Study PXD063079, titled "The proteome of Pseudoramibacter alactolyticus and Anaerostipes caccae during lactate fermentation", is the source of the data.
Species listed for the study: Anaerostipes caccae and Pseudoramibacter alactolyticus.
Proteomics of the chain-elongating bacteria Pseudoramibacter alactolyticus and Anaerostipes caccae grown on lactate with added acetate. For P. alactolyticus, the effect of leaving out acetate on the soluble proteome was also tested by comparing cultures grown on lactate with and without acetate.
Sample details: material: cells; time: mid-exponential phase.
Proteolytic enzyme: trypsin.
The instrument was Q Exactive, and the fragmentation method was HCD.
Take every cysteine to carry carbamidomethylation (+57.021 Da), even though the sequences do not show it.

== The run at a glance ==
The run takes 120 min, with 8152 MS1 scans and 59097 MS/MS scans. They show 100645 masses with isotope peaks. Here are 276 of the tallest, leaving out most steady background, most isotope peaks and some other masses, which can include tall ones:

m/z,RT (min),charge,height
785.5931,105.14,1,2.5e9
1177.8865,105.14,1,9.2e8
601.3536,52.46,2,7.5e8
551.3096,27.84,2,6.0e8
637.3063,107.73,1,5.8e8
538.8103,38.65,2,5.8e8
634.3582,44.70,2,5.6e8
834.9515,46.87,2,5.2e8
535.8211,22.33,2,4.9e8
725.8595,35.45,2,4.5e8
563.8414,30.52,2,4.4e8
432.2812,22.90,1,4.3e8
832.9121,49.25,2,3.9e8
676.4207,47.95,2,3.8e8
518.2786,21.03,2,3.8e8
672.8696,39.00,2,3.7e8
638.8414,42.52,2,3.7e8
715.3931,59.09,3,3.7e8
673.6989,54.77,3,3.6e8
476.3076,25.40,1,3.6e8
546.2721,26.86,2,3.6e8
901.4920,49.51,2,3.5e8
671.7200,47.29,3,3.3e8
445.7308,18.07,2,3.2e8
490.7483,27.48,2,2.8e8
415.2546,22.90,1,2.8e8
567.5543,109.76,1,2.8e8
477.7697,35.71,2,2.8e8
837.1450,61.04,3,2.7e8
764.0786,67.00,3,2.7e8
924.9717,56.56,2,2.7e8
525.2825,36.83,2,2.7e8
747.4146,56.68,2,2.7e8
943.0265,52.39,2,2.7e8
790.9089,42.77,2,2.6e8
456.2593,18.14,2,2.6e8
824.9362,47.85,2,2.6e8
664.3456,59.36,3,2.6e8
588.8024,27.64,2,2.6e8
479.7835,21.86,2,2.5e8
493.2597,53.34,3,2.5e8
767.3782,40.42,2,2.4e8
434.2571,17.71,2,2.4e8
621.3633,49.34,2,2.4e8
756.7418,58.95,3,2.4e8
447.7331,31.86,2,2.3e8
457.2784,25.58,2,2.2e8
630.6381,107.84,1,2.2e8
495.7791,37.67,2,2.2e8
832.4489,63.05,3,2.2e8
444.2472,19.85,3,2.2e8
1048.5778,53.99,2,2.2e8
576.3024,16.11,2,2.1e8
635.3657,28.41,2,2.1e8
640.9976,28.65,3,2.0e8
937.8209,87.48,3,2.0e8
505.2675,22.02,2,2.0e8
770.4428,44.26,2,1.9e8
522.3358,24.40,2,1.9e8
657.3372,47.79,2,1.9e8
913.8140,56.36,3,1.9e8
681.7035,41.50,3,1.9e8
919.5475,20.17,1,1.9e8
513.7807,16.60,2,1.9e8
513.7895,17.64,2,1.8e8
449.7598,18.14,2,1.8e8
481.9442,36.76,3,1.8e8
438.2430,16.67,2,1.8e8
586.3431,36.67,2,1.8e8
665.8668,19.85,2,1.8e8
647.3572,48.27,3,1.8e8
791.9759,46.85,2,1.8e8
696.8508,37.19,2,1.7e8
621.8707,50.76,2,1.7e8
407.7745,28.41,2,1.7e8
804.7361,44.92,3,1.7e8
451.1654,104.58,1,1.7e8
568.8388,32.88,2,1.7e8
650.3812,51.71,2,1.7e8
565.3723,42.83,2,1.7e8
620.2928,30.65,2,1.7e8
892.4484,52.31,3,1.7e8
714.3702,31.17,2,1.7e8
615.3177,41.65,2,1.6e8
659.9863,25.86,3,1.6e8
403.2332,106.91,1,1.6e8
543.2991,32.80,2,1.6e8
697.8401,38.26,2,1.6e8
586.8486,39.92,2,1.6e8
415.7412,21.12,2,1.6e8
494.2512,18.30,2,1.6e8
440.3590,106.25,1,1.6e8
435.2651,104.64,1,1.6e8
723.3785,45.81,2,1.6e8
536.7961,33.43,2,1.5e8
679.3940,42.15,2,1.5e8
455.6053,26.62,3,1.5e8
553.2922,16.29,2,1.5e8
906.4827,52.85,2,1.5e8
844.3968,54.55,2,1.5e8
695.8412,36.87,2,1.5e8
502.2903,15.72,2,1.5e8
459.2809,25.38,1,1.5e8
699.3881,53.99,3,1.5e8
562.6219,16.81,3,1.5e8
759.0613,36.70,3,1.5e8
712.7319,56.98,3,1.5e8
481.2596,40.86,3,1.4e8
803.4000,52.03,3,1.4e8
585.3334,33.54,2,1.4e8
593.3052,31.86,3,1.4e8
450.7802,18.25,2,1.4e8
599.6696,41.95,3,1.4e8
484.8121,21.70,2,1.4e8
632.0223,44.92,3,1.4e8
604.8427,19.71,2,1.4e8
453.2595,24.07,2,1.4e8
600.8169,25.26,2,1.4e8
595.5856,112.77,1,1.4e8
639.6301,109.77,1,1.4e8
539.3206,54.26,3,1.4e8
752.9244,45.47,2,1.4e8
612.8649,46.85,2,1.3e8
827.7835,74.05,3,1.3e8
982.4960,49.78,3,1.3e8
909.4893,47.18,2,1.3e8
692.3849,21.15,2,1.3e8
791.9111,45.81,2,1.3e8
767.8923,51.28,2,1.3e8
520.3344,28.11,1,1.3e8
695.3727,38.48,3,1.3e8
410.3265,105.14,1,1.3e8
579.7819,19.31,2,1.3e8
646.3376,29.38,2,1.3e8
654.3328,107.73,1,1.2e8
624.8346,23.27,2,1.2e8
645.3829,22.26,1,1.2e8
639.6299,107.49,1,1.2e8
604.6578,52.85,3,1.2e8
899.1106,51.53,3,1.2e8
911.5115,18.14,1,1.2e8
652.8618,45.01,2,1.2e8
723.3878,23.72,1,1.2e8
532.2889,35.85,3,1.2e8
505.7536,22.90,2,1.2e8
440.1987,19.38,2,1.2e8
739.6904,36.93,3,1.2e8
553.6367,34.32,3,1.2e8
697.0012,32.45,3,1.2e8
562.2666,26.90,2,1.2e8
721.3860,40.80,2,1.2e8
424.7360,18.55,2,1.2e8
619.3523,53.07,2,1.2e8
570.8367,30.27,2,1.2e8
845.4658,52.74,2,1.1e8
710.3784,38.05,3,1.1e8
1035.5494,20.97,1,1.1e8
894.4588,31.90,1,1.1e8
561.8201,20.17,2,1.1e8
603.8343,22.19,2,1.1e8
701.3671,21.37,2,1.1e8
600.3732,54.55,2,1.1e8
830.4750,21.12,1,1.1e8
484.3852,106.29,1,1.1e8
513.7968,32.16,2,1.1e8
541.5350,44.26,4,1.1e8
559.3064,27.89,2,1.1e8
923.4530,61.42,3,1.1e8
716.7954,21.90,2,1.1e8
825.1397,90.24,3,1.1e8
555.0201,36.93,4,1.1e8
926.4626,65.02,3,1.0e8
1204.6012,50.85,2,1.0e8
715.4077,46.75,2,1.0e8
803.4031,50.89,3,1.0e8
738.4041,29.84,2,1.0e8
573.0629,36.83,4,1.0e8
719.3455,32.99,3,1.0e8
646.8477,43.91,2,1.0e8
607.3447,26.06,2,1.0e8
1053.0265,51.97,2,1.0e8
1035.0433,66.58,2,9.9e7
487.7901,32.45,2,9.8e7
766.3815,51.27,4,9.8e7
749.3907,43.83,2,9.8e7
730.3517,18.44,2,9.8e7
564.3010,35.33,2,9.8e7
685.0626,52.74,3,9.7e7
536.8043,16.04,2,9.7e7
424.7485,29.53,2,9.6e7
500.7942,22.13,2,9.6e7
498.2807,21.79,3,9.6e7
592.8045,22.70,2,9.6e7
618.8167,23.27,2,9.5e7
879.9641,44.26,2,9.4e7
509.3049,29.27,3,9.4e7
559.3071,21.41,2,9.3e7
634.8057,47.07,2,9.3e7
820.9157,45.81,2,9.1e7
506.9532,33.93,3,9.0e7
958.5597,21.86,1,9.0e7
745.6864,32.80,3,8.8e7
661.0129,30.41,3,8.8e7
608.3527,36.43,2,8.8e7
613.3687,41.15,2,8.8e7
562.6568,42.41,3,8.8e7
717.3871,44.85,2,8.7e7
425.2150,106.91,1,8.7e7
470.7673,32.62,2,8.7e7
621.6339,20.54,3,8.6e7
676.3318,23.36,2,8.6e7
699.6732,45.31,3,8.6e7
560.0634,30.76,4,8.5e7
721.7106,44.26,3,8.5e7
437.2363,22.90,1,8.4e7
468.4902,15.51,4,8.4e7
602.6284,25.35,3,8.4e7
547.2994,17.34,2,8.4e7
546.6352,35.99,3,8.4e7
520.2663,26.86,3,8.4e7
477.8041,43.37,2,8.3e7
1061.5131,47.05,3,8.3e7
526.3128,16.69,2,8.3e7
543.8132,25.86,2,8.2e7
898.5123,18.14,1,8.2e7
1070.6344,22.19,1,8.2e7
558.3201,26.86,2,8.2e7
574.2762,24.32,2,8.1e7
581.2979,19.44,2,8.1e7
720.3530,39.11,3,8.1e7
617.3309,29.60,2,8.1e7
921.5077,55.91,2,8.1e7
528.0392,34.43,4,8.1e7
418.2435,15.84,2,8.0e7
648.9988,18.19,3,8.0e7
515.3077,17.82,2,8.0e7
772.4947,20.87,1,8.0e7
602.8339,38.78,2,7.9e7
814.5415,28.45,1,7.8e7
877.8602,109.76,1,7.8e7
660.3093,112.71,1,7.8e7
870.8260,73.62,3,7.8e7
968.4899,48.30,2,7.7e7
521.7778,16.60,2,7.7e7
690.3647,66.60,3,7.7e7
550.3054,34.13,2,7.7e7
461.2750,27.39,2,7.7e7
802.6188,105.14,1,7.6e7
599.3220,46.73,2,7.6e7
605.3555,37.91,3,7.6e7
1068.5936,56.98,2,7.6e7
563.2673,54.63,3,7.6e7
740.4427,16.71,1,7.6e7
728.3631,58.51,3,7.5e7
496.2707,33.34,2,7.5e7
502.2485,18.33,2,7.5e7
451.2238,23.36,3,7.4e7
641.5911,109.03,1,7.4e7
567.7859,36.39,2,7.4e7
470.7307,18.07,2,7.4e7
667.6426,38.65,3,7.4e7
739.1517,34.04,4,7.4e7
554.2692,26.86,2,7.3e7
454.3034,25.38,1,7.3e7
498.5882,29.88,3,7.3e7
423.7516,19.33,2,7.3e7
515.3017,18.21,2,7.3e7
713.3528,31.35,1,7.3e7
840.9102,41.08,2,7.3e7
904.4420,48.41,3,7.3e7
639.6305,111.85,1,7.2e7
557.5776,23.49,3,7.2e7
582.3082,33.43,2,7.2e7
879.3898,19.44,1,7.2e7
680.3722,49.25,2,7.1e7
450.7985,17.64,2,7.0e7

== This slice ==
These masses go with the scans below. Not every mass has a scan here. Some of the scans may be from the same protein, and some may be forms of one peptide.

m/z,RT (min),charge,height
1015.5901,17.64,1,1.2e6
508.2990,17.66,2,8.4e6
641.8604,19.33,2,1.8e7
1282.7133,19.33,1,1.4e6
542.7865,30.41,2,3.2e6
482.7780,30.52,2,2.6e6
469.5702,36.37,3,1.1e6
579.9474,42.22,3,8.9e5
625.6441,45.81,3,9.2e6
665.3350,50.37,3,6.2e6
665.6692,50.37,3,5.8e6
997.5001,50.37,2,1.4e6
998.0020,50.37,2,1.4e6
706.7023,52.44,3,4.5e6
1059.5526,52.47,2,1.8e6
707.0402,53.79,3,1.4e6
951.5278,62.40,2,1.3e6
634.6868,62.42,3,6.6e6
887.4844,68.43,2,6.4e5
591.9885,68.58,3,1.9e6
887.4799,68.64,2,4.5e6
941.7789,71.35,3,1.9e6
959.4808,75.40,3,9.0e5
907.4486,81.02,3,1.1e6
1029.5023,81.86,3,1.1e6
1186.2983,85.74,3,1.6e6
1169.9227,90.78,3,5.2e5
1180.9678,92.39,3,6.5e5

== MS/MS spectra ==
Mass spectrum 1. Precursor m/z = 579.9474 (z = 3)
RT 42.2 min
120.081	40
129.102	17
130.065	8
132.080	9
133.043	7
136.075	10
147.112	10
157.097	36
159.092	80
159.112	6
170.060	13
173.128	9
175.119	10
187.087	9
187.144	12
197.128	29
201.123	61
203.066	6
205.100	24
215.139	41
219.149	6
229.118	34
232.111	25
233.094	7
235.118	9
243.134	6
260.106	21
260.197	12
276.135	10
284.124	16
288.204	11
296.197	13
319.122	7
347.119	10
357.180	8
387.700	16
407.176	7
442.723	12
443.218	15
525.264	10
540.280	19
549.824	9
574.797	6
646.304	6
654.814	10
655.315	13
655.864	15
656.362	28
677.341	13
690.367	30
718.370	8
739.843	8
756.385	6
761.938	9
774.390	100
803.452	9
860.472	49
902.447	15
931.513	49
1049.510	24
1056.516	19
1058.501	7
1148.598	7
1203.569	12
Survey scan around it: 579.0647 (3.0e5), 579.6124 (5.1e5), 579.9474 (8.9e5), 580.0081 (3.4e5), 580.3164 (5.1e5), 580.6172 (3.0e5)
Peak identities:
| m/z | ion |
|---|---|
| 175.119 | y1 |
| 540.280 | y4 |
| 677.341 | y5 |
| 774.390 | y6 |
| 387.700 | y6++ |
| 902.447 | y7 |
| 1049.510 | y8 |
| 525.264 | y8++ |
| 1148.598 | y9 |
| 574.797 | y9++ |
| 654.814 | y10++ |
| 243.134 | b2 |
| 756.385 | y6-H2O |
| 442.723 | y7-H2O++ |
| 443.218 | y7-NH3++ |
| 646.304 | y10-NH3++ |
| 215.139 | a2 |
| 407.176 | int CVF |
| 120.081 | Imm-F |
| 133.043 | Imm-C(cam) |
| 136.075 | Imm-Y |
| 159.092 | Imm-W |
| 655.315 | y10++ 13C |
Candidates:
1. ELWCVFQPHTYTR selected as M+1, probability 99%
From: UDP-N-acetylmuramate--L-alanine ligase (murC, B0MG61, Anaerostipes caccae)

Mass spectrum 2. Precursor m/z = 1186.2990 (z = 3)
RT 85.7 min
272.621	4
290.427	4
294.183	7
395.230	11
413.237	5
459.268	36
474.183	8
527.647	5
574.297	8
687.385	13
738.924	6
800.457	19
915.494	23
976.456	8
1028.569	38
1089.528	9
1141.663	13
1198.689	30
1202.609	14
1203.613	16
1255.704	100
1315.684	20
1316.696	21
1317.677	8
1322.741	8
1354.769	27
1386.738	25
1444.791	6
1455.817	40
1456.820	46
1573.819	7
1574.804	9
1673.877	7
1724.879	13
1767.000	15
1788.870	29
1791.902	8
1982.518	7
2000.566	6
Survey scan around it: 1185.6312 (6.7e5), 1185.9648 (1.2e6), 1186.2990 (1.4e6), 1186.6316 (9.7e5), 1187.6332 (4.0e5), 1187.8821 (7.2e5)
Peak identities:
| m/z | ion |
|---|---|
| 459.268 | y4 |
| 574.297 | y5 |
| 687.385 | y6 |
| 800.457 | y7 |
| 915.494 | y8 |
| 1028.569 | y9 |
| 1141.663 | y10 |
| 1198.689 | y11 |
| 1255.704 | y12 |
| 1354.769 | y13 |
| 1455.817 | y14 |
| 1767.000 | y17 |
| 976.456 | b9 |
| 1089.528 | b10 |
| 1202.609 | b11 |
| 1315.684 | b12 |
| 1386.738 | b13 |
| 1788.870 | b17 |
| 1322.741 | b13-CH4SO |
| 1724.879 | b17-CH4SO |
| 413.237 | int PTIT |
| 1203.613 | b11 13C |
| 1316.696 | b12 13C |
| 1456.820 | y14 13C |
Candidates:
1. TTTTSM[+15.9949]LSHILLAGETDPTITVGGILDIIDGNIR selected as M+2, probability 85%
2. TTTTSMLSH[+15.9949]ILLAGETDPTITVGGILDIIDGNIR selected as M+2, probability 10%
The fragments leave the site open.
From: UDP-N-acetylmuramate--L-alanine ligase (murC, B0MG61, Anaerostipes caccae)

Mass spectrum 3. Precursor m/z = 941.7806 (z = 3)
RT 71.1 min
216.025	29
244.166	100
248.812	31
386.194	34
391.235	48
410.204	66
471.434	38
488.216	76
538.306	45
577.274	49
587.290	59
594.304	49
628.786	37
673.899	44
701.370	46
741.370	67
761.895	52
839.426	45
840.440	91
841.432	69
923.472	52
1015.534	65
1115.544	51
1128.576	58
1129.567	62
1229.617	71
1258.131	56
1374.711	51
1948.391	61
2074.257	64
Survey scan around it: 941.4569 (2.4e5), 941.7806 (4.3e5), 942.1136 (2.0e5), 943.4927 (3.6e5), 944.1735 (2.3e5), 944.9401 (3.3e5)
Peak identities:
| m/z | ion |
|---|---|
| 244.166 | y2 |
| 391.235 | y3 |
| 538.306 | y4 |
| 1128.576 | y9 |
| 1229.617 | y10 |
| 594.304 | b6 |
| 741.370 | b7 |
| 840.440 | b8 |
| 577.274 | b6-NH3 |
| 923.472 | b9-H2O |
Candidates:
1. VGHSNVFVTEACEYTNSFLEFFPK selected as M+1, probability 90%
From: UDP-N-acetylmuramate--L-alanine ligase (murC, B0MG61, Anaerostipes caccae)

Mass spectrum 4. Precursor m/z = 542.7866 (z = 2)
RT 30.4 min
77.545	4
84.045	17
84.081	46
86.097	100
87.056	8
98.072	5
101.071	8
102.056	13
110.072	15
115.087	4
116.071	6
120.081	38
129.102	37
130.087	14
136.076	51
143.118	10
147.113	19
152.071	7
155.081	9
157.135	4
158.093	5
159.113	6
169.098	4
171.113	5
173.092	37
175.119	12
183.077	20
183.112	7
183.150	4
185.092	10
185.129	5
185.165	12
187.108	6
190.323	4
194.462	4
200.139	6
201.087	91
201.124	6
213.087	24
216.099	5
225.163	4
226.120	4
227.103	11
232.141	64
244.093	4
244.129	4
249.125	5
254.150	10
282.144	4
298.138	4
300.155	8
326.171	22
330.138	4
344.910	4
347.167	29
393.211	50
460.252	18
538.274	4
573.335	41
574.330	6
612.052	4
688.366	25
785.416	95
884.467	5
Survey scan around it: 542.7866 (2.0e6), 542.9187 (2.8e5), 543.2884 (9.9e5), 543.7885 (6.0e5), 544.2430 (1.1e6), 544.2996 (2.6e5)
Peak identities:
| m/z | ion |
|---|---|
| 175.119 | y1 |
| 232.141 | y2 |
| 347.167 | y3 |
| 460.252 | y4 |
| 573.335 | y5 |
| 688.366 | y6 |
| 785.416 | y7 |
| 393.211 | y7++ |
| 201.087 | b2 |
| 300.155 | b3 |
| 158.093 | y1-NH3 |
| 330.138 | y3-NH3 |
| 183.077 | b2-H2O |
| 282.144 | b3-H2O |
| 102.056 | a1 |
| 173.092 | a2 |
| 143.118 | int AV-CO |
| 171.113 | int AV |
| 185.092 | int PD-CO |
| 213.087 | int PD |
| 326.171 | int PDL |
| 84.045 | Imm-E-H2O |
| 86.097 | Imm-L/I |
Candidates:
1. EAVPDLLN[+0.9840]GR, probability 99%
From: Kinase, PfkB family (ANACAC_00494, B0MAB9, Anaerostipes caccae)

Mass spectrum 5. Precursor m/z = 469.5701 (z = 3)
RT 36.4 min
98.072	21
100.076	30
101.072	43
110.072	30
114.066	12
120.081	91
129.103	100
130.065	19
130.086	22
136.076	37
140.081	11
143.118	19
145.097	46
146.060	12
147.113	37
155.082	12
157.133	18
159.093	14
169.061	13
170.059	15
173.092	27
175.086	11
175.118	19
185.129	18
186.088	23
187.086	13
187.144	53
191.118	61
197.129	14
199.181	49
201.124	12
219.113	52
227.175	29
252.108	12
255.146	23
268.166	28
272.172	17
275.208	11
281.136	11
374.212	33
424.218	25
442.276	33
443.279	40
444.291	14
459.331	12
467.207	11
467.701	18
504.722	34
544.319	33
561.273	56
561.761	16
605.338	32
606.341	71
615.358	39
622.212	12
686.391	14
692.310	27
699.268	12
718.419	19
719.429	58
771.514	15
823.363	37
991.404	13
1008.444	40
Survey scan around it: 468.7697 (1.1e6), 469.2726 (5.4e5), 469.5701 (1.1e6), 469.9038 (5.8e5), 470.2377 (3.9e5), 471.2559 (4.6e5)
Peak identities:
| m/z | ion |
|---|---|
| 147.113 | y1 |
| 424.218 | y3 |
| 561.273 | y4 |
| 692.310 | y5 |
| 823.363 | y6 |
| 1008.444 | y8 |
| 504.722 | y8++ |
| 173.092 | b2 |
| 129.103 | y1-H2O |
| 130.086 | y1-NH3 |
| 467.701 | y7-NH3++ |
| 991.404 | y8-NH3 |
| 155.082 | b2-H2O |
| 268.166 | b3-H2O |
| 145.097 | a2 |
| 101.072 | Imm-Q |
| 110.072 | Imm-H |
| 136.076 | Imm-Y |
Candidates:
1. ATLLGQMMHNYK, probability 99%
From: UDP-N-acetylmuramate--L-alanine ligase (murC, B0MG61, Anaerostipes caccae)
Probably mixed in: AWM[+15.9949]GCVAAGIAQR, 3+, precursor 469.56. Ions: y1 175.118, y3 374.212, y5 544.319, y6 615.358, b5 622.212, y7 686.391

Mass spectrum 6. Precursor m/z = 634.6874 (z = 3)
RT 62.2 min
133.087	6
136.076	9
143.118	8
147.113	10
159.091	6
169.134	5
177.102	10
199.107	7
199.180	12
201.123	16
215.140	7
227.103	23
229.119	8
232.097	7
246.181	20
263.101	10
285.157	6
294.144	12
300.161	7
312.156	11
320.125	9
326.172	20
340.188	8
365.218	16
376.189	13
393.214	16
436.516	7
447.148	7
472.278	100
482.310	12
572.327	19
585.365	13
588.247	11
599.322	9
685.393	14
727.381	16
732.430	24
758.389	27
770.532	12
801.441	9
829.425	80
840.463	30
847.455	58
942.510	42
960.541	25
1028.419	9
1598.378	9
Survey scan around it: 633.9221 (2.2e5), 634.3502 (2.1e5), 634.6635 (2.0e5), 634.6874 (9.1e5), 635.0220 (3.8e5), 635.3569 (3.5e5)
Peak identities:
| m/z | ion |
|---|---|
| 147.113 | y1 |
| 246.181 | y2 |
| 472.278 | y4 |
| 585.365 | y5 |
| 732.430 | y6 |
| 847.455 | y7 |
| 960.541 | y8 |
| 572.327 | b5 |
| 758.389 | b7 |
| 829.425 | b8 |
| 942.510 | b9 |
| 199.107 | int PE-CO |
| 201.123 | int ID-CO |
| 227.103 | int PE |
| 229.119 | int ID |
| 263.101 | int DF |
| 326.172 | int PEV |
| 340.188 | int IPE |
| 376.189 | int IDF |
Candidates:
1. KLCGIGEALIDFIPEVK, probability 99%
From: Kinase, PfkB family (ANACAC_00494, B0MAB9, Anaerostipes caccae)

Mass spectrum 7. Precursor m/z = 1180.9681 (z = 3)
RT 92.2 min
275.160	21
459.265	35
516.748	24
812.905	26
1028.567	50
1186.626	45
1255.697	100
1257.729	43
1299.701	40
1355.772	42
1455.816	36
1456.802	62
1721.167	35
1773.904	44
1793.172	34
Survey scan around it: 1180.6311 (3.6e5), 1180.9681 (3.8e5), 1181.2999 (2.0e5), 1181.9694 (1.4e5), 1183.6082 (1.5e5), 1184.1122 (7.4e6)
Peak identities:
| m/z | ion |
|---|---|
| 459.265 | y4 |
| 1028.567 | y9 |
| 1255.697 | y12 |
| 1455.816 | y14 |
| 1186.626 | b11 |
| 1299.701 | b12 |
Candidates:
1. TTTTSMLSHILLAGETDPTITVGGILDIIDGNIR selected as M+2, probability 60%
From: UDP-N-acetylmuramate--L-alanine ligase (murC, B0MG61, Anaerostipes caccae), if the peptide is right

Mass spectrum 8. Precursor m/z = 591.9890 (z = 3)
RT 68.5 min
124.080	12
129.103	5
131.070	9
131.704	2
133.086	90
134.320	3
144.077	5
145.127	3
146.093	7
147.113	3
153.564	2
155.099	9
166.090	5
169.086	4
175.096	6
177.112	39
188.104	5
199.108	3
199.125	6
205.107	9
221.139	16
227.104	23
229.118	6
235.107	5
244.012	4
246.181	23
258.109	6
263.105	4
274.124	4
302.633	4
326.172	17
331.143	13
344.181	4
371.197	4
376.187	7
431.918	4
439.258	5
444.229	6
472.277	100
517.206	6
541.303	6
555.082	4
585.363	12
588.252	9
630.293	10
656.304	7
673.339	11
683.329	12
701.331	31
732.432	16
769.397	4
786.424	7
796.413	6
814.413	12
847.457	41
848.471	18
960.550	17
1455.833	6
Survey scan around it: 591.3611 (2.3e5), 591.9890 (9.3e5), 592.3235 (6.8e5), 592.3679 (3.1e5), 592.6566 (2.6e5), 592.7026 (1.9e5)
Against scan 6, this peptide measures about 128.10 Da lighter. Recurring here: scan 6's y1, y2, y4, y5, y6, y7 and y8. Shifted by that mass: scan 6's b5 to 444.229 (b4 here), b7 to 630.293 (b6 here), b8 to 701.331 (b7 here), b9 to 814.413 (b8 here).
Peak identities:
| m/z | ion |
|---|---|
| 147.113 | y1 |
| 246.181 | y2 |
| 472.277 | y4 |
| 585.363 | y5 |
| 732.432 | y6 |
| 847.457 | y7 |
| 960.550 | y8 |
| 274.124 | b2 |
| 331.143 | b3 |
| 444.229 | b4 |
| 630.293 | b6 |
| 701.331 | b7 |
| 814.413 | b8 |
| 129.103 | y1-H2O |
| 673.339 | a7 |
| 786.424 | a8 |
| 199.108 | int PE-CO |
| 227.104 | int PE |
| 229.118 | int ID |
| 235.107 | int DF-CO |
| 258.109 | int GEA |
| 263.105 | int DF |
| 326.172 | int PEV |
| 376.187 | int IDF |
| 439.258 | int IPEV |
Candidates:
1. LCGIGEALIDFIPEVK, probability 99%
From: Kinase, PfkB family (ANACAC_00494, B0MAB9, Anaerostipes caccae)

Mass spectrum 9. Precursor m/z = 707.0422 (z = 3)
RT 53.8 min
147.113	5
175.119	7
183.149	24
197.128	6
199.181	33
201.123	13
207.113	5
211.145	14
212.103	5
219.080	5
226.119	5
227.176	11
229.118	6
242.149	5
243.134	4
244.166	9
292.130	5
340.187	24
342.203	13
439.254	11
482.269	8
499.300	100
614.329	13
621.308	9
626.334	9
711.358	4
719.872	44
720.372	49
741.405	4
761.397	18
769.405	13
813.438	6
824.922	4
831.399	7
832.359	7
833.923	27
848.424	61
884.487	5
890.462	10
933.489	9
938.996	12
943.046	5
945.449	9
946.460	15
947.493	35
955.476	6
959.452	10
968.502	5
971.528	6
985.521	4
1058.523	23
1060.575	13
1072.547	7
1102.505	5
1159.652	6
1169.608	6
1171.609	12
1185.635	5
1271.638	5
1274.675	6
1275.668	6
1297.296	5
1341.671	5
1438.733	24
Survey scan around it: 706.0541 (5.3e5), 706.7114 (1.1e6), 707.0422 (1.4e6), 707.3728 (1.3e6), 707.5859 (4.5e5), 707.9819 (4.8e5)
Peak identities:
| m/z | ion |
|---|---|
| 175.119 | y1 |
| 499.300 | y4 |
| 614.329 | y5 |
| 761.397 | y6 |
| 848.424 | y7 |
| 947.493 | y8 |
| 1060.575 | y9 |
| 1159.652 | y10 |
| 1274.675 | y11 |
| 946.460 | y17++ |
| 227.176 | b2 |
| 342.203 | b3 |
| 959.452 | b9 |
| 1058.523 | b10 |
| 1171.609 | b11 |
| 482.269 | y4-NH3 |
| 831.399 | y7-NH3 |
| 199.181 | a2 |
| 201.123 | int ID-CO |
| 212.103 | int PN |
| 229.118 | int ID |
| 1275.668 | y11 13C |
Candidates:
1. LIDMAN[+0.9840]GKDVLVSFDPNLR selected as M+1, probability 90%
From: Kinase, PfkB family (ANACAC_00494, B0MAB9, Anaerostipes caccae)

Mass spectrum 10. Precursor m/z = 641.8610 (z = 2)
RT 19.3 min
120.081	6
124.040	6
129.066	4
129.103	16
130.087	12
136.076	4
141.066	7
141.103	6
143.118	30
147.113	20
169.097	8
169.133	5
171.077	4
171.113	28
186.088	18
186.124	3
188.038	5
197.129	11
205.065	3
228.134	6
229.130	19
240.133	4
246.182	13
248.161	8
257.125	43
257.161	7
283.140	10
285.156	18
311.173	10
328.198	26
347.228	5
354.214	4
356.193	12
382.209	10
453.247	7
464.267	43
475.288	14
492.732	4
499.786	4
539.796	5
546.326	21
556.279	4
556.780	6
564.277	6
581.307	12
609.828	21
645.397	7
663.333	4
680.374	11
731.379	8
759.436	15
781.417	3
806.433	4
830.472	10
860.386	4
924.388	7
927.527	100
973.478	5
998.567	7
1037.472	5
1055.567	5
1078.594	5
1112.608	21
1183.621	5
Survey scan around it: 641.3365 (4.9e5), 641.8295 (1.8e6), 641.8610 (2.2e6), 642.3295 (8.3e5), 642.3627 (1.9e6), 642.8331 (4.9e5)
Peak identities:
| m/z | ion |
|---|---|
| 147.113 | y1 |
| 248.161 | y2 |
| 347.228 | y3 |
| 475.288 | y5 |
| 546.326 | y6 |
| 645.397 | y7 |
| 759.436 | y8 |
| 830.472 | y9 |
| 927.527 | y10 |
| 464.267 | y10++ |
| 998.567 | y11 |
| 499.786 | y11++ |
| 1112.608 | y13 |
| 171.113 | b2 |
| 228.134 | b3 |
| 285.156 | b4 |
| 356.193 | b5 |
| 453.247 | b6 |
| 129.103 | y1-H2O |
| 130.087 | y1-NH3 |
| 143.118 | a2 |
| 257.161 | a4 |
| 328.198 | a5 |
| 129.066 | int AG |
| 141.103 | int AP-CO |
| 169.097 | int AP |
| 186.088 | int AN |
| 240.133 | int APA |
| 257.125 | int AGGA |
| 283.140 | int PAN |
| 382.209 | int PANV |
Candidates:
1. VAGGAPANVAGAVTK, probability 99%
From: Kinase, PfkB family (ANACAC_00494, B0MAB9, Anaerostipes caccae)

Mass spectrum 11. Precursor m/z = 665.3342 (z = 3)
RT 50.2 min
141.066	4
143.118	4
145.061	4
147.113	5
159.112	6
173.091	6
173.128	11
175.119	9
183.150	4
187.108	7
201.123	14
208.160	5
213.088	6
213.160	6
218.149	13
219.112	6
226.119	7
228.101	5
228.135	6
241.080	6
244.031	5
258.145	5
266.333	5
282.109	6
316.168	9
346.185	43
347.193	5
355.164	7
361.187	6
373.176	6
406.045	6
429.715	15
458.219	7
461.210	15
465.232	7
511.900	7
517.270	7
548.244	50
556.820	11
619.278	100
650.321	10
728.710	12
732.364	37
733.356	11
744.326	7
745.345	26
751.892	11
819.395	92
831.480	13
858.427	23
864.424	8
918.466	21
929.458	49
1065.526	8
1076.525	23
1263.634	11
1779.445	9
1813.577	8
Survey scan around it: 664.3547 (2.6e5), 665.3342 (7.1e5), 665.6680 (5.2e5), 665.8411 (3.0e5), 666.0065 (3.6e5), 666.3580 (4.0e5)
Peak identities:
| m/z | ion |
|---|---|
| 175.119 | y1 |
| 346.185 | y3 |
| 461.210 | y4 |
| 548.244 | y5 |
| 619.278 | y6 |
| 732.364 | y7 |
| 819.395 | y8 |
| 918.466 | y9 |
| 1065.526 | y10 |
| 373.176 | b3 |
| 745.345 | b7 |
| 858.427 | b8 |
| 429.715 | b8++ |
| 929.458 | b9 |
| 465.232 | b9++ |
| 1076.525 | b10 |
| 226.119 | b2-H2O |
| 355.164 | b3-H2O |
| 159.112 | int VS-CO |
| 173.091 | int TA |
| 173.128 | int SL-CO |
| 187.108 | int VS |
| 201.123 | int SL |
| 219.112 | int AF |
| 258.145 | int KE |
Candidates:
1. DKEAETALAFVSLASDGNR, probability 99%
From: Kinase, PfkB family (ANACAC_00494, B0MAB9, Anaerostipes caccae)

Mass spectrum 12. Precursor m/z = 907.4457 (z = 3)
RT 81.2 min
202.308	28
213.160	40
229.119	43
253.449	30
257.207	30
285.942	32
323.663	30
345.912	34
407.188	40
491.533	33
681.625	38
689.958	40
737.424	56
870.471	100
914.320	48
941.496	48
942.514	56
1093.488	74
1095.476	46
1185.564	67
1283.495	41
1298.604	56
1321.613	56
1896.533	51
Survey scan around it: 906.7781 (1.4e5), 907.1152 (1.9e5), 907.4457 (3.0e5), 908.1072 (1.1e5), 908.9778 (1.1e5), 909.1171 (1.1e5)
Peak identities:
| m/z | ion |
|---|---|
| 870.471 | y8 |
| 941.496 | y9 |
| 1185.564 | y11 |
| 1093.488 | b10 |
| 1321.613 | b12 |
Candidates:
1. LGDDPFGDYIVEVLDEAGIDTSHIK selected as M+2, probability 60%
From: Kinase, PfkB family (ANACAC_00494, B0MAB9, Anaerostipes caccae), if the peptide is right

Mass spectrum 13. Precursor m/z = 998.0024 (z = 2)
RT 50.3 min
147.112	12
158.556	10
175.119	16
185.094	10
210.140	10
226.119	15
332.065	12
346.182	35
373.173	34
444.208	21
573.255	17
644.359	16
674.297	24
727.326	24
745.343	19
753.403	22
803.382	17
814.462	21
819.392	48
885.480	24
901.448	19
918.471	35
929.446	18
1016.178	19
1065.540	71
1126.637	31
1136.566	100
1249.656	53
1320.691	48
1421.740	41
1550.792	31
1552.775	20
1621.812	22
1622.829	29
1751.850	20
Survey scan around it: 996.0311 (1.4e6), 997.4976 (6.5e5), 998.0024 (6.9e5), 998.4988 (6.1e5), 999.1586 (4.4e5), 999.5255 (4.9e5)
Peak identities:
| m/z | ion |
|---|---|
| 175.119 | y1 |
| 346.182 | y3 |
| 819.392 | y8 |
| 918.471 | y9 |
| 1065.540 | y10 |
| 1136.566 | y11 |
| 1249.656 | y12 |
| 1320.691 | y13 |
| 1421.740 | y14 |
| 1550.792 | y15 |
| 1621.812 | y16 |
| 373.173 | b3 |
| 444.208 | b4 |
| 573.255 | b5 |
| 674.297 | b6 |
| 745.343 | b7 |
| 929.446 | b9 |
| 901.448 | y9-NH3 |
| 226.119 | b2-H2O |
| 727.326 | b7-H2O |
| 1622.829 | y16 13C |
Candidates:
1. DKEAETALAFVSLASDGNR selected as M+1, probability 99%
From: Kinase, PfkB family (ANACAC_00494, B0MAB9, Anaerostipes caccae)

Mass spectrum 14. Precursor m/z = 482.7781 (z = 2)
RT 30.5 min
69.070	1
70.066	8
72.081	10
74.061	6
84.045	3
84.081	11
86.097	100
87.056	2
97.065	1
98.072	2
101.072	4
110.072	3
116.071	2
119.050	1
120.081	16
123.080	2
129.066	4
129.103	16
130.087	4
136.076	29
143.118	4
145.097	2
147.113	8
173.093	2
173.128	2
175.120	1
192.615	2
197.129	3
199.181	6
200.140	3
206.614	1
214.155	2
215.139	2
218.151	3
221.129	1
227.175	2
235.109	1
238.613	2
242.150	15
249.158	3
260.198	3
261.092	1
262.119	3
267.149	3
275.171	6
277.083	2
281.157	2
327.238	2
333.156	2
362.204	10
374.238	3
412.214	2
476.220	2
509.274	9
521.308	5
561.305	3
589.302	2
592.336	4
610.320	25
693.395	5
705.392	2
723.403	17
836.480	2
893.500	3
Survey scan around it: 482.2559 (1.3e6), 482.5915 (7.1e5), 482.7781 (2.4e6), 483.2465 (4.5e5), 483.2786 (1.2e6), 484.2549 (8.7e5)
Peak identities:
| m/z | ion |
|---|---|
| 147.113 | y1 |
| 218.151 | y2 |
| 275.171 | y3 |
| 362.204 | y4 |
| 509.274 | y5 |
| 610.320 | y6 |
| 723.403 | y7 |
| 836.480 | y8 |
| 893.500 | y9 |
| 129.066 | b2 |
| 242.150 | b3 |
| 129.103 | y1-H2O |
| 130.087 | y1-NH3 |
| 705.392 | y7-H2O |
| 101.072 | a2 |
| 214.155 | a3 |
| 197.129 | int LT-H2O |
| 199.181 | int LL-CO |
| 215.139 | int LT |
| 227.175 | int LL |
| 235.109 | int FS |
| 74.061 | Imm-T |
| 84.081 | Imm-K-NH3 |
| 86.097 | Imm-L/I |
| 120.081 | Imm-F |
Candidates:
1. AGLLTFSGAK, probability 99%
From: UDP-N-acetylmuramate--L-alanine ligase (murC, B0MG61, Anaerostipes caccae)
Probably mixed in: AKEM[+15.9949]IYTAFNIK, 3+, precursor 482.26. Ions: b2 200.140, y2 260.198, y3 374.238, b4 476.220, y4 521.308, b5 589.302, y6 693.395

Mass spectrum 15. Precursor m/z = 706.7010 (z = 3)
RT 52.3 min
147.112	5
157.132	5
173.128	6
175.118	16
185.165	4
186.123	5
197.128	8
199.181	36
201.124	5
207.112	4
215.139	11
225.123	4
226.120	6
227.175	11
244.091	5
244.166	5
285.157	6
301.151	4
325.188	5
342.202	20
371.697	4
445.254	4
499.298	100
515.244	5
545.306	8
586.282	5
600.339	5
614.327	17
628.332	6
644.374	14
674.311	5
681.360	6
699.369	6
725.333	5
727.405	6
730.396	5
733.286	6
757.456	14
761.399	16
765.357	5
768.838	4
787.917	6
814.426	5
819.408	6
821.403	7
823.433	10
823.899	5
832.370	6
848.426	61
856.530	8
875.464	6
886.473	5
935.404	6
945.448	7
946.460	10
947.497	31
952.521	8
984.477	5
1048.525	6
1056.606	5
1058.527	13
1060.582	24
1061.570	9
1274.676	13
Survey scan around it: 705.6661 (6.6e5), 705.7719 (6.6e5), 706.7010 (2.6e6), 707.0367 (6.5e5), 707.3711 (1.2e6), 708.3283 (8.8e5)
Peak identities:
| m/z | ion |
|---|---|
| 175.118 | y1 |
| 499.298 | y4 |
| 614.327 | y5 |
| 761.399 | y6 |
| 848.426 | y7 |
| 947.497 | y8 |
| 1060.582 | y9 |
| 1274.676 | y11 |
| 730.396 | y13++ |
| 787.917 | y14++ |
| 823.433 | y15++ |
| 946.460 | y17++ |
| 227.175 | b2 |
| 342.202 | b3 |
| 1058.527 | b10 |
| 814.426 | y15-H2O++ |
| 199.181 | a2 |
| 186.123 | int GK |
| 244.091 | int AN[+0.9840]G |
| 301.151 | int N[+0.9840]GK |
| 325.188 | int PNL |
Candidates:
1. LIDMAN[+0.9840]GKDVLVSFDPNLR, probability 99%
From: Kinase, PfkB family (ANACAC_00494, B0MAB9, Anaerostipes caccae)

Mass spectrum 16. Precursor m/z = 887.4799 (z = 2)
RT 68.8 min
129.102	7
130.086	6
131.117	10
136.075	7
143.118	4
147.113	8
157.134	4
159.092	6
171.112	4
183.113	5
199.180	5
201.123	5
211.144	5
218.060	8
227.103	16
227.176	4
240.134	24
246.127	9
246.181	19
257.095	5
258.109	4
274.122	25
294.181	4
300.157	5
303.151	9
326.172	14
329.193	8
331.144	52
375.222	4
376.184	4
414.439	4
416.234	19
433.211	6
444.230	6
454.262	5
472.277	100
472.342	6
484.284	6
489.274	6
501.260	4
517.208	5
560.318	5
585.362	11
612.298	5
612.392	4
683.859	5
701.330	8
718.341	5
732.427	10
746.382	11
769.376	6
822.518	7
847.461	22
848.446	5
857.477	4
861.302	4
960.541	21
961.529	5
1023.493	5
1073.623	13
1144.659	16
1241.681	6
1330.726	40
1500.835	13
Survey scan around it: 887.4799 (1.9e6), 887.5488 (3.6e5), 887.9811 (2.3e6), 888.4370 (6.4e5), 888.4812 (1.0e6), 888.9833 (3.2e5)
The same neutral mass as scan 8, in a different charge state and at about the same time. Shared peaks include that scan's b7, y1, y2, y4, y5, y6, y7 and y8.
Peak identities:
| m/z | ion |
|---|---|
| 147.113 | y1 |
| 246.181 | y2 |
| 375.222 | y3 |
| 472.277 | y4 |
| 585.362 | y5 |
| 732.427 | y6 |
| 847.461 | y7 |
| 960.541 | y8 |
| 1073.623 | y9 |
| 1144.659 | y10 |
| 1330.726 | y12 |
| 1500.835 | y14 |
| 274.122 | b2 |
| 331.144 | b3 |
| 444.230 | b4 |
| 701.330 | b7 |
| 129.102 | y1-H2O |
| 130.086 | y1-NH3 |
| 454.262 | y4-H2O |
| 246.127 | a2 |
| 303.151 | a3 |
| 416.234 | a4 |
| 143.118 | int GI-CO |
| 171.112 | int GI |
| 199.180 | int LI-CO |
| 211.144 | int IP |
| 218.060 | int CG |
| 227.103 | int PE |
| 227.176 | int LI |
| 258.109 | int GEA |
| 300.157 | int IGE |
| 326.172 | int PEV |
| 376.184 | int IDF |
| 489.274 | int LIDF |
Candidates:
1. LCGIGEALIDFIPEVK, probability 99%
From: Kinase, PfkB family (ANACAC_00494, B0MAB9, Anaerostipes caccae)

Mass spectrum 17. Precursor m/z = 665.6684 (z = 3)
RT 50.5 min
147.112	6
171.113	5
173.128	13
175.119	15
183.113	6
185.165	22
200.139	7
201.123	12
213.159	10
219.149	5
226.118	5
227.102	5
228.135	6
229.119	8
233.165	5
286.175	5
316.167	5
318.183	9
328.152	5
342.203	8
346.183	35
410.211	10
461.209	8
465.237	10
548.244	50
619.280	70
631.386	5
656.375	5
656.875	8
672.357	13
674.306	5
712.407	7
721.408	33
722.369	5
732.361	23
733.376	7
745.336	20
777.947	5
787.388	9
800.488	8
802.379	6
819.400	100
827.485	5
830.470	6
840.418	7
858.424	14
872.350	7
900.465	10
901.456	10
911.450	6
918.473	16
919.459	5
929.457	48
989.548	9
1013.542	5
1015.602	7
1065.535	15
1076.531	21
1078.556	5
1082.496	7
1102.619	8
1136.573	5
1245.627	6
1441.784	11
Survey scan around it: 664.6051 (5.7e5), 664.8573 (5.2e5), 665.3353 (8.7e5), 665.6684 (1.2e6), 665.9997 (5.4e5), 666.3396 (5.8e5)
Peak identities:
| m/z | ion |
|---|---|
| 175.119 | y1 |
| 346.183 | y3 |
| 461.209 | y4 |
| 548.244 | y5 |
| 619.280 | y6 |
| 732.361 | y7 |
| 819.400 | y8 |
| 918.473 | y9 |
| 1065.535 | y10 |
| 1136.573 | y11 |
| 674.306 | b6 |
| 745.336 | b7 |
| 858.424 | b8 |
| 929.457 | b9 |
| 465.237 | b9++ |
| 1076.531 | b10 |
| 802.379 | y8-NH3 |
| 900.465 | y9-H2O |
| 226.118 | b2-H2O |
| 227.102 | b2-NH3 |
| 840.418 | b8-H2O |
| 911.450 | b9-H2O |
| 173.128 | int SL-CO |
| 183.113 | int SL-H2O |
| 201.123 | int SL |
| 286.175 | int TAL |
| 318.183 | int AFV |
Candidates:
1. DKEAETALAFVSLASDGNR selected as M+1, probability 99%
From: Kinase, PfkB family (ANACAC_00494, B0MAB9, Anaerostipes caccae)

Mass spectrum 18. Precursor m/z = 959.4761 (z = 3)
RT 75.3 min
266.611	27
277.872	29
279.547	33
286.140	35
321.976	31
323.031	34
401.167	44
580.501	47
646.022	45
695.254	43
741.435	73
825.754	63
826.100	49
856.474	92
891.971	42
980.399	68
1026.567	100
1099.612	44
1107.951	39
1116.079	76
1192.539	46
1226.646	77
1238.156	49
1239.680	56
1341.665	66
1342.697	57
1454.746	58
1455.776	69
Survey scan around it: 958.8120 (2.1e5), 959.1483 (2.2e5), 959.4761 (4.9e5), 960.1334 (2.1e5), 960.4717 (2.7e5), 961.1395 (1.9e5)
Peak identities:
| m/z | ion |
|---|---|
| 741.435 | y6 |
| 856.474 | y7 |
| 1026.567 | y9 |
| 1226.646 | y11 |
| 1341.665 | y12 |
| 1454.746 | y13 |
| 286.140 | b3 |
| 401.167 | b4 |
| 980.399 | b9 |
| 1192.539 | b11 |
Candidates:
1. LGDDPFGDYIVEVLDEAGIDTSHIKR selected as M+2, probability 90%
From: Kinase, PfkB family (ANACAC_00494, B0MAB9, Anaerostipes caccae)

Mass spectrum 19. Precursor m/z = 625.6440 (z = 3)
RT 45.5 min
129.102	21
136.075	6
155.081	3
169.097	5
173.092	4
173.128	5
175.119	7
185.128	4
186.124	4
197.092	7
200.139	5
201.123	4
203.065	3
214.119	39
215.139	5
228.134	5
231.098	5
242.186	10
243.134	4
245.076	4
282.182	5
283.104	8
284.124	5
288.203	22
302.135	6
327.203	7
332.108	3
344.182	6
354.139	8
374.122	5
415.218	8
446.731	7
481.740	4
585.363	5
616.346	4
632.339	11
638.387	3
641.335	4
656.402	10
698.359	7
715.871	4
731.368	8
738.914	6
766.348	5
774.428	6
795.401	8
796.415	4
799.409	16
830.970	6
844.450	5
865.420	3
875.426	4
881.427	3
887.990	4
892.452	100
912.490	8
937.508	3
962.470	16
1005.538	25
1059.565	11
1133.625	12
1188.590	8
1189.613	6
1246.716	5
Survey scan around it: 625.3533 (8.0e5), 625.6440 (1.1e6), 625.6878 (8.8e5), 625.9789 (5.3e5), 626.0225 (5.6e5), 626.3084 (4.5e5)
Peak identities:
| m/z | ion |
|---|---|
| 175.119 | y1 |
| 288.203 | y2 |
| 641.335 | y5 |
| 698.359 | y6 |
| 799.409 | y7 |
| 912.490 | y8 |
| 1059.565 | y9 |
| 1188.590 | y10 |
| 715.871 | y12++ |
| 881.427 | y15++ |
| 201.123 | b2 |
| 173.128 | a2 |
Candidates:
1. ISDEELEFITGHTDIR, probability 99%
From: Kinase, PfkB family (ANACAC_00494, B0MAB9, Anaerostipes caccae)

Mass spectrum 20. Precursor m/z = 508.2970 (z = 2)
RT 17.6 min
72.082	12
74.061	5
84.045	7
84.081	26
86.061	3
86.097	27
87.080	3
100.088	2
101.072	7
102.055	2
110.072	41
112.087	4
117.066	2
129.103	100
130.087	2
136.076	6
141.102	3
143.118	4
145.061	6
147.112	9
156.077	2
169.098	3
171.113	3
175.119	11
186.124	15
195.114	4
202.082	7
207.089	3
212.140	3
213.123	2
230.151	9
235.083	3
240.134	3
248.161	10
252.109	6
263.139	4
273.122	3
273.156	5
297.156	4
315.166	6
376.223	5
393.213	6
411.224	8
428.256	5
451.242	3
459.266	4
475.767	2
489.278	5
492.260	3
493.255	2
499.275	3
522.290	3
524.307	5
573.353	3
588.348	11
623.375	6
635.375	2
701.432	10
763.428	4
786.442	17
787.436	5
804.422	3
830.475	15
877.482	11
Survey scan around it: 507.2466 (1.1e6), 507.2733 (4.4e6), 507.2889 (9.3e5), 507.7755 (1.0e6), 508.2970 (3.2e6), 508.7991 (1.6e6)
Peak identities:
| m/z | ion |
|---|---|
| 147.112 | y1 |
| 248.161 | y2 |
| 411.224 | y3 |
| 524.307 | y4 |
| 623.375 | y5 |
| 786.442 | y6 |
| 230.151 | b2 |
| 393.213 | b3 |
| 129.103 | y1-H2O |
| 130.087 | y1-NH3 |
| 212.140 | b2-H2O |
| 213.123 | b2-NH3 |
| 588.348 | b5-NH3 |
| 74.061 | a1 |
| 376.223 | int YVI |
| 72.082 | Imm-V |
| 84.081 | Imm-K-NH3 |
| 86.097 | Imm-L/I |
| 136.076 | Imm-Y |
Candidates:
1. TKYVIYTK, probability 99%
From: Kinase, PfkB family (ANACAC_00494, B0MAB9, Anaerostipes caccae)

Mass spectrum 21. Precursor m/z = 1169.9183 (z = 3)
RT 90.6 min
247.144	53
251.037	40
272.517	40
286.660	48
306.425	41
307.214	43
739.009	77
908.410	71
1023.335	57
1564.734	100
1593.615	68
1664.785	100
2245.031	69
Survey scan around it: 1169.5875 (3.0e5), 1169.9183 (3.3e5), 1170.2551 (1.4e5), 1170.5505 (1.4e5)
Peak identities:
| m/z | ion |
|---|---|
| 908.410 | y7 |
| 1564.734 | y13 |
| 247.144 | b2 |
Candidates:
1. VFLGQVAENITDDIDLVVYTAAIHPENEEYK selected as M+2, probability 25%
2. VFLGQVAEN[+0.9840]ITDDIDLVVYTAAIHPENEEYK selected as M+1, probability 25%
3. VFLGQ[+0.9840]VAENITDDIDLVVYTAAIHPENEEYK selected as M+1, probability 5%
The extra dalton could be deamidation or an isotope peak.
From: UDP-N-acetylmuramate--L-alanine ligase (murC, B0MG61, Anaerostipes caccae), if the peptide is right

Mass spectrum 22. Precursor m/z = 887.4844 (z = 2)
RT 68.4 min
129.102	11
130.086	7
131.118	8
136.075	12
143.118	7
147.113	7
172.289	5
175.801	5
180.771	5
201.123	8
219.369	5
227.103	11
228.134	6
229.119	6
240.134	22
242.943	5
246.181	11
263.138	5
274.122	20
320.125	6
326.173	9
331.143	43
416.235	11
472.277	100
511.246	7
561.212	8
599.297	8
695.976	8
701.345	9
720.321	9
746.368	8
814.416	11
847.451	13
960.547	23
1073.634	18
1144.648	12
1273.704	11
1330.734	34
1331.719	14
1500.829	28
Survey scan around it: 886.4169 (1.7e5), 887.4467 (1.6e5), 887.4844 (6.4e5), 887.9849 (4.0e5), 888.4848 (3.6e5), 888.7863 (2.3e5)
The same precursor as scan 16 and at about the same time. The peaks in common include that scan's y2, y4, y7, y8, y9, y10, y12 and y14.
Peak identities:
| m/z | ion |
|---|---|
| 147.113 | y1 |
| 246.181 | y2 |
| 472.277 | y4 |
| 847.451 | y7 |
| 960.547 | y8 |
| 1073.634 | y9 |
| 1144.648 | y10 |
| 1273.704 | y11 |
| 1330.734 | y12 |
| 1500.829 | y14 |
| 274.122 | b2 |
| 331.143 | b3 |
| 814.416 | b8 |
| 129.102 | y1-H2O |
| 130.086 | y1-NH3 |
| 201.123 | int ID-CO |
| 227.103 | int PE |
| 228.134 | int GIG |
| 229.119 | int ID |
| 326.173 | int PEV |
Candidates:
1. LCGIGEALIDFIPEVK, probability 90%
From: Kinase, PfkB family (ANACAC_00494, B0MAB9, Anaerostipes caccae)

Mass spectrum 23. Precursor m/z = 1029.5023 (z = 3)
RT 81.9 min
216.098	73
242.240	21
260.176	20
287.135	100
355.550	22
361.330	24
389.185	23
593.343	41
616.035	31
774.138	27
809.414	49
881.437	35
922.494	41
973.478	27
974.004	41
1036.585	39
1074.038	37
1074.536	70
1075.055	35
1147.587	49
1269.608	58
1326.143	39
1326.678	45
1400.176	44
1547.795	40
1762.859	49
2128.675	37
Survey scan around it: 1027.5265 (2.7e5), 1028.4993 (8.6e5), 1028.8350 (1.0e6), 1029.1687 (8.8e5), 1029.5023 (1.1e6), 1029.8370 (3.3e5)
Peak identities:
| m/z | ion |
|---|---|
| 593.343 | y5 |
| 809.414 | y7 |
| 922.494 | y8 |
| 881.437 | y15++ |
| 973.478 | y17++ |
| 216.098 | b2 |
| 287.135 | b3 |
Candidates:
1. TNAFLDEFAEALSQCDHVIITDIYAAR selected as M+3, probability 55%
2. TNAFLDEFAEALSQ[+0.9840]CDHVIITDIYAAR selected as M+2, probability 30%
The extra dalton could be deamidation or an isotope peak.
From: UDP-N-acetylmuramate--L-alanine ligase (murC, B0MG61, Anaerostipes caccae)

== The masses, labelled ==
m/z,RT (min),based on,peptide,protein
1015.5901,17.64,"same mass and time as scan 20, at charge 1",TKYVIYTK,"Kinase, PfkB family (B0MAB9)"
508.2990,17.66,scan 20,TKYVIYTK,"Kinase, PfkB family (B0MAB9)"
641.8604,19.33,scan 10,VAGGAPANVAGAVTK,"Kinase, PfkB family (B0MAB9)"
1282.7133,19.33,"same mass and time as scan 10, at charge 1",VAGGAPANVAGAVTK,"Kinase, PfkB family (B0MAB9)"
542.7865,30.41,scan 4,EAVPDLLN[+0.9840]GR,"Kinase, PfkB family (B0MAB9)"
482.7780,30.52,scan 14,AGLLTFSGAK,murC
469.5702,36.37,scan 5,ATLLGQMMHNYK,murC
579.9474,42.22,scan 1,ELWCVFQPHTYTR selected as M+1,murC
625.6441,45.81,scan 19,ISDEELEFITGHTDIR,"Kinase, PfkB family (B0MAB9)"
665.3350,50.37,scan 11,DKEAETALAFVSLASDGNR,"Kinase, PfkB family (B0MAB9)"
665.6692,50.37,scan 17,DKEAETALAFVSLASDGNR selected as M+1,"Kinase, PfkB family (B0MAB9)"
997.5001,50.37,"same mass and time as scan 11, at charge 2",DKEAETALAFVSLASDGNR,"Kinase, PfkB family (B0MAB9)"
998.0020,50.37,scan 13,DKEAETALAFVSLASDGNR selected as M+1,"Kinase, PfkB family (B0MAB9)"
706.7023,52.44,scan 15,LIDMAN[+0.9840]GKDVLVSFDPNLR,"Kinase, PfkB family (B0MAB9)"
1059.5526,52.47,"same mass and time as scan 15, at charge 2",LIDMAN[+0.9840]GKDVLVSFDPNLR,"Kinase, PfkB family (B0MAB9)"
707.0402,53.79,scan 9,LIDMAN[+0.9840]GKDVLVSFDPNLR selected as M+1,"Kinase, PfkB family (B0MAB9)"
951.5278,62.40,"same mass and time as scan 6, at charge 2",KLCGIGEALIDFIPEVK,"Kinase, PfkB family (B0MAB9)"
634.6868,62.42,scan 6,KLCGIGEALIDFIPEVK,"Kinase, PfkB family (B0MAB9)"
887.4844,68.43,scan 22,LCGIGEALIDFIPEVK,"Kinase, PfkB family (B0MAB9)"
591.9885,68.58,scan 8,LCGIGEALIDFIPEVK,"Kinase, PfkB family (B0MAB9)"
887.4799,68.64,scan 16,LCGIGEALIDFIPEVK,"Kinase, PfkB family (B0MAB9)"
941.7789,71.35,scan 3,VGHSNVFVTEACEYTNSFLEFFPK selected as M+1,murC
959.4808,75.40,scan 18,LGDDPFGDYIVEVLDEAGIDTSHIKR selected as M+2,"Kinase, PfkB family (B0MAB9)"
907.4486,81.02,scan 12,LGDDPFGDYIVEVLDEAGIDTSHIK selected as M+2 (uncertain),"Kinase, PfkB family (B0MAB9), if the peptide is right"
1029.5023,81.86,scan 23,TNAFLDEFAEALSQCDHVIITDIYAAR selected as M+3 (uncertain),murC
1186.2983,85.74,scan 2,TTTTSM[+15.9949]LSHILLAGETDPTITVGGILDIIDGNIR selected as M+2 (site uncertain),murC
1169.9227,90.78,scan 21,VFLGQVAENITDDIDLVVYTAAIHPENEEYK selected as M+2 (only a guess),"murC, if the peptide is right"
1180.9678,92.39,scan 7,TTTTSMLSHILLAGETDPTITVGGILDIIDGNIR selected as M+2 (uncertain),"murC, if the peptide is right"

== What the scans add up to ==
- Scans 1, 2, 3, 5, 14 and 23: 6 peptides of UDP-N-acetylmuramate--L-alanine ligase (murC, B0MG61, Anaerostipes caccae). These scans cover residues 100-111, 123-180, 309-318 and 357-396 of its 433 residues. Scans 7 and 21 may belong here too.
- Scans 4, 6, 8, 9, 10, 11, 13, 15, 16, 17, 18, 19, 20 and 22: 9 peptides of Kinase, PfkB family (ANACAC_00494, B0MAB9, Anaerostipes caccae). These scans cover residues 4-20, 33-47, 58-102, 151-169 and 195-228 of its 323 residues. Scan 12 may belong here too.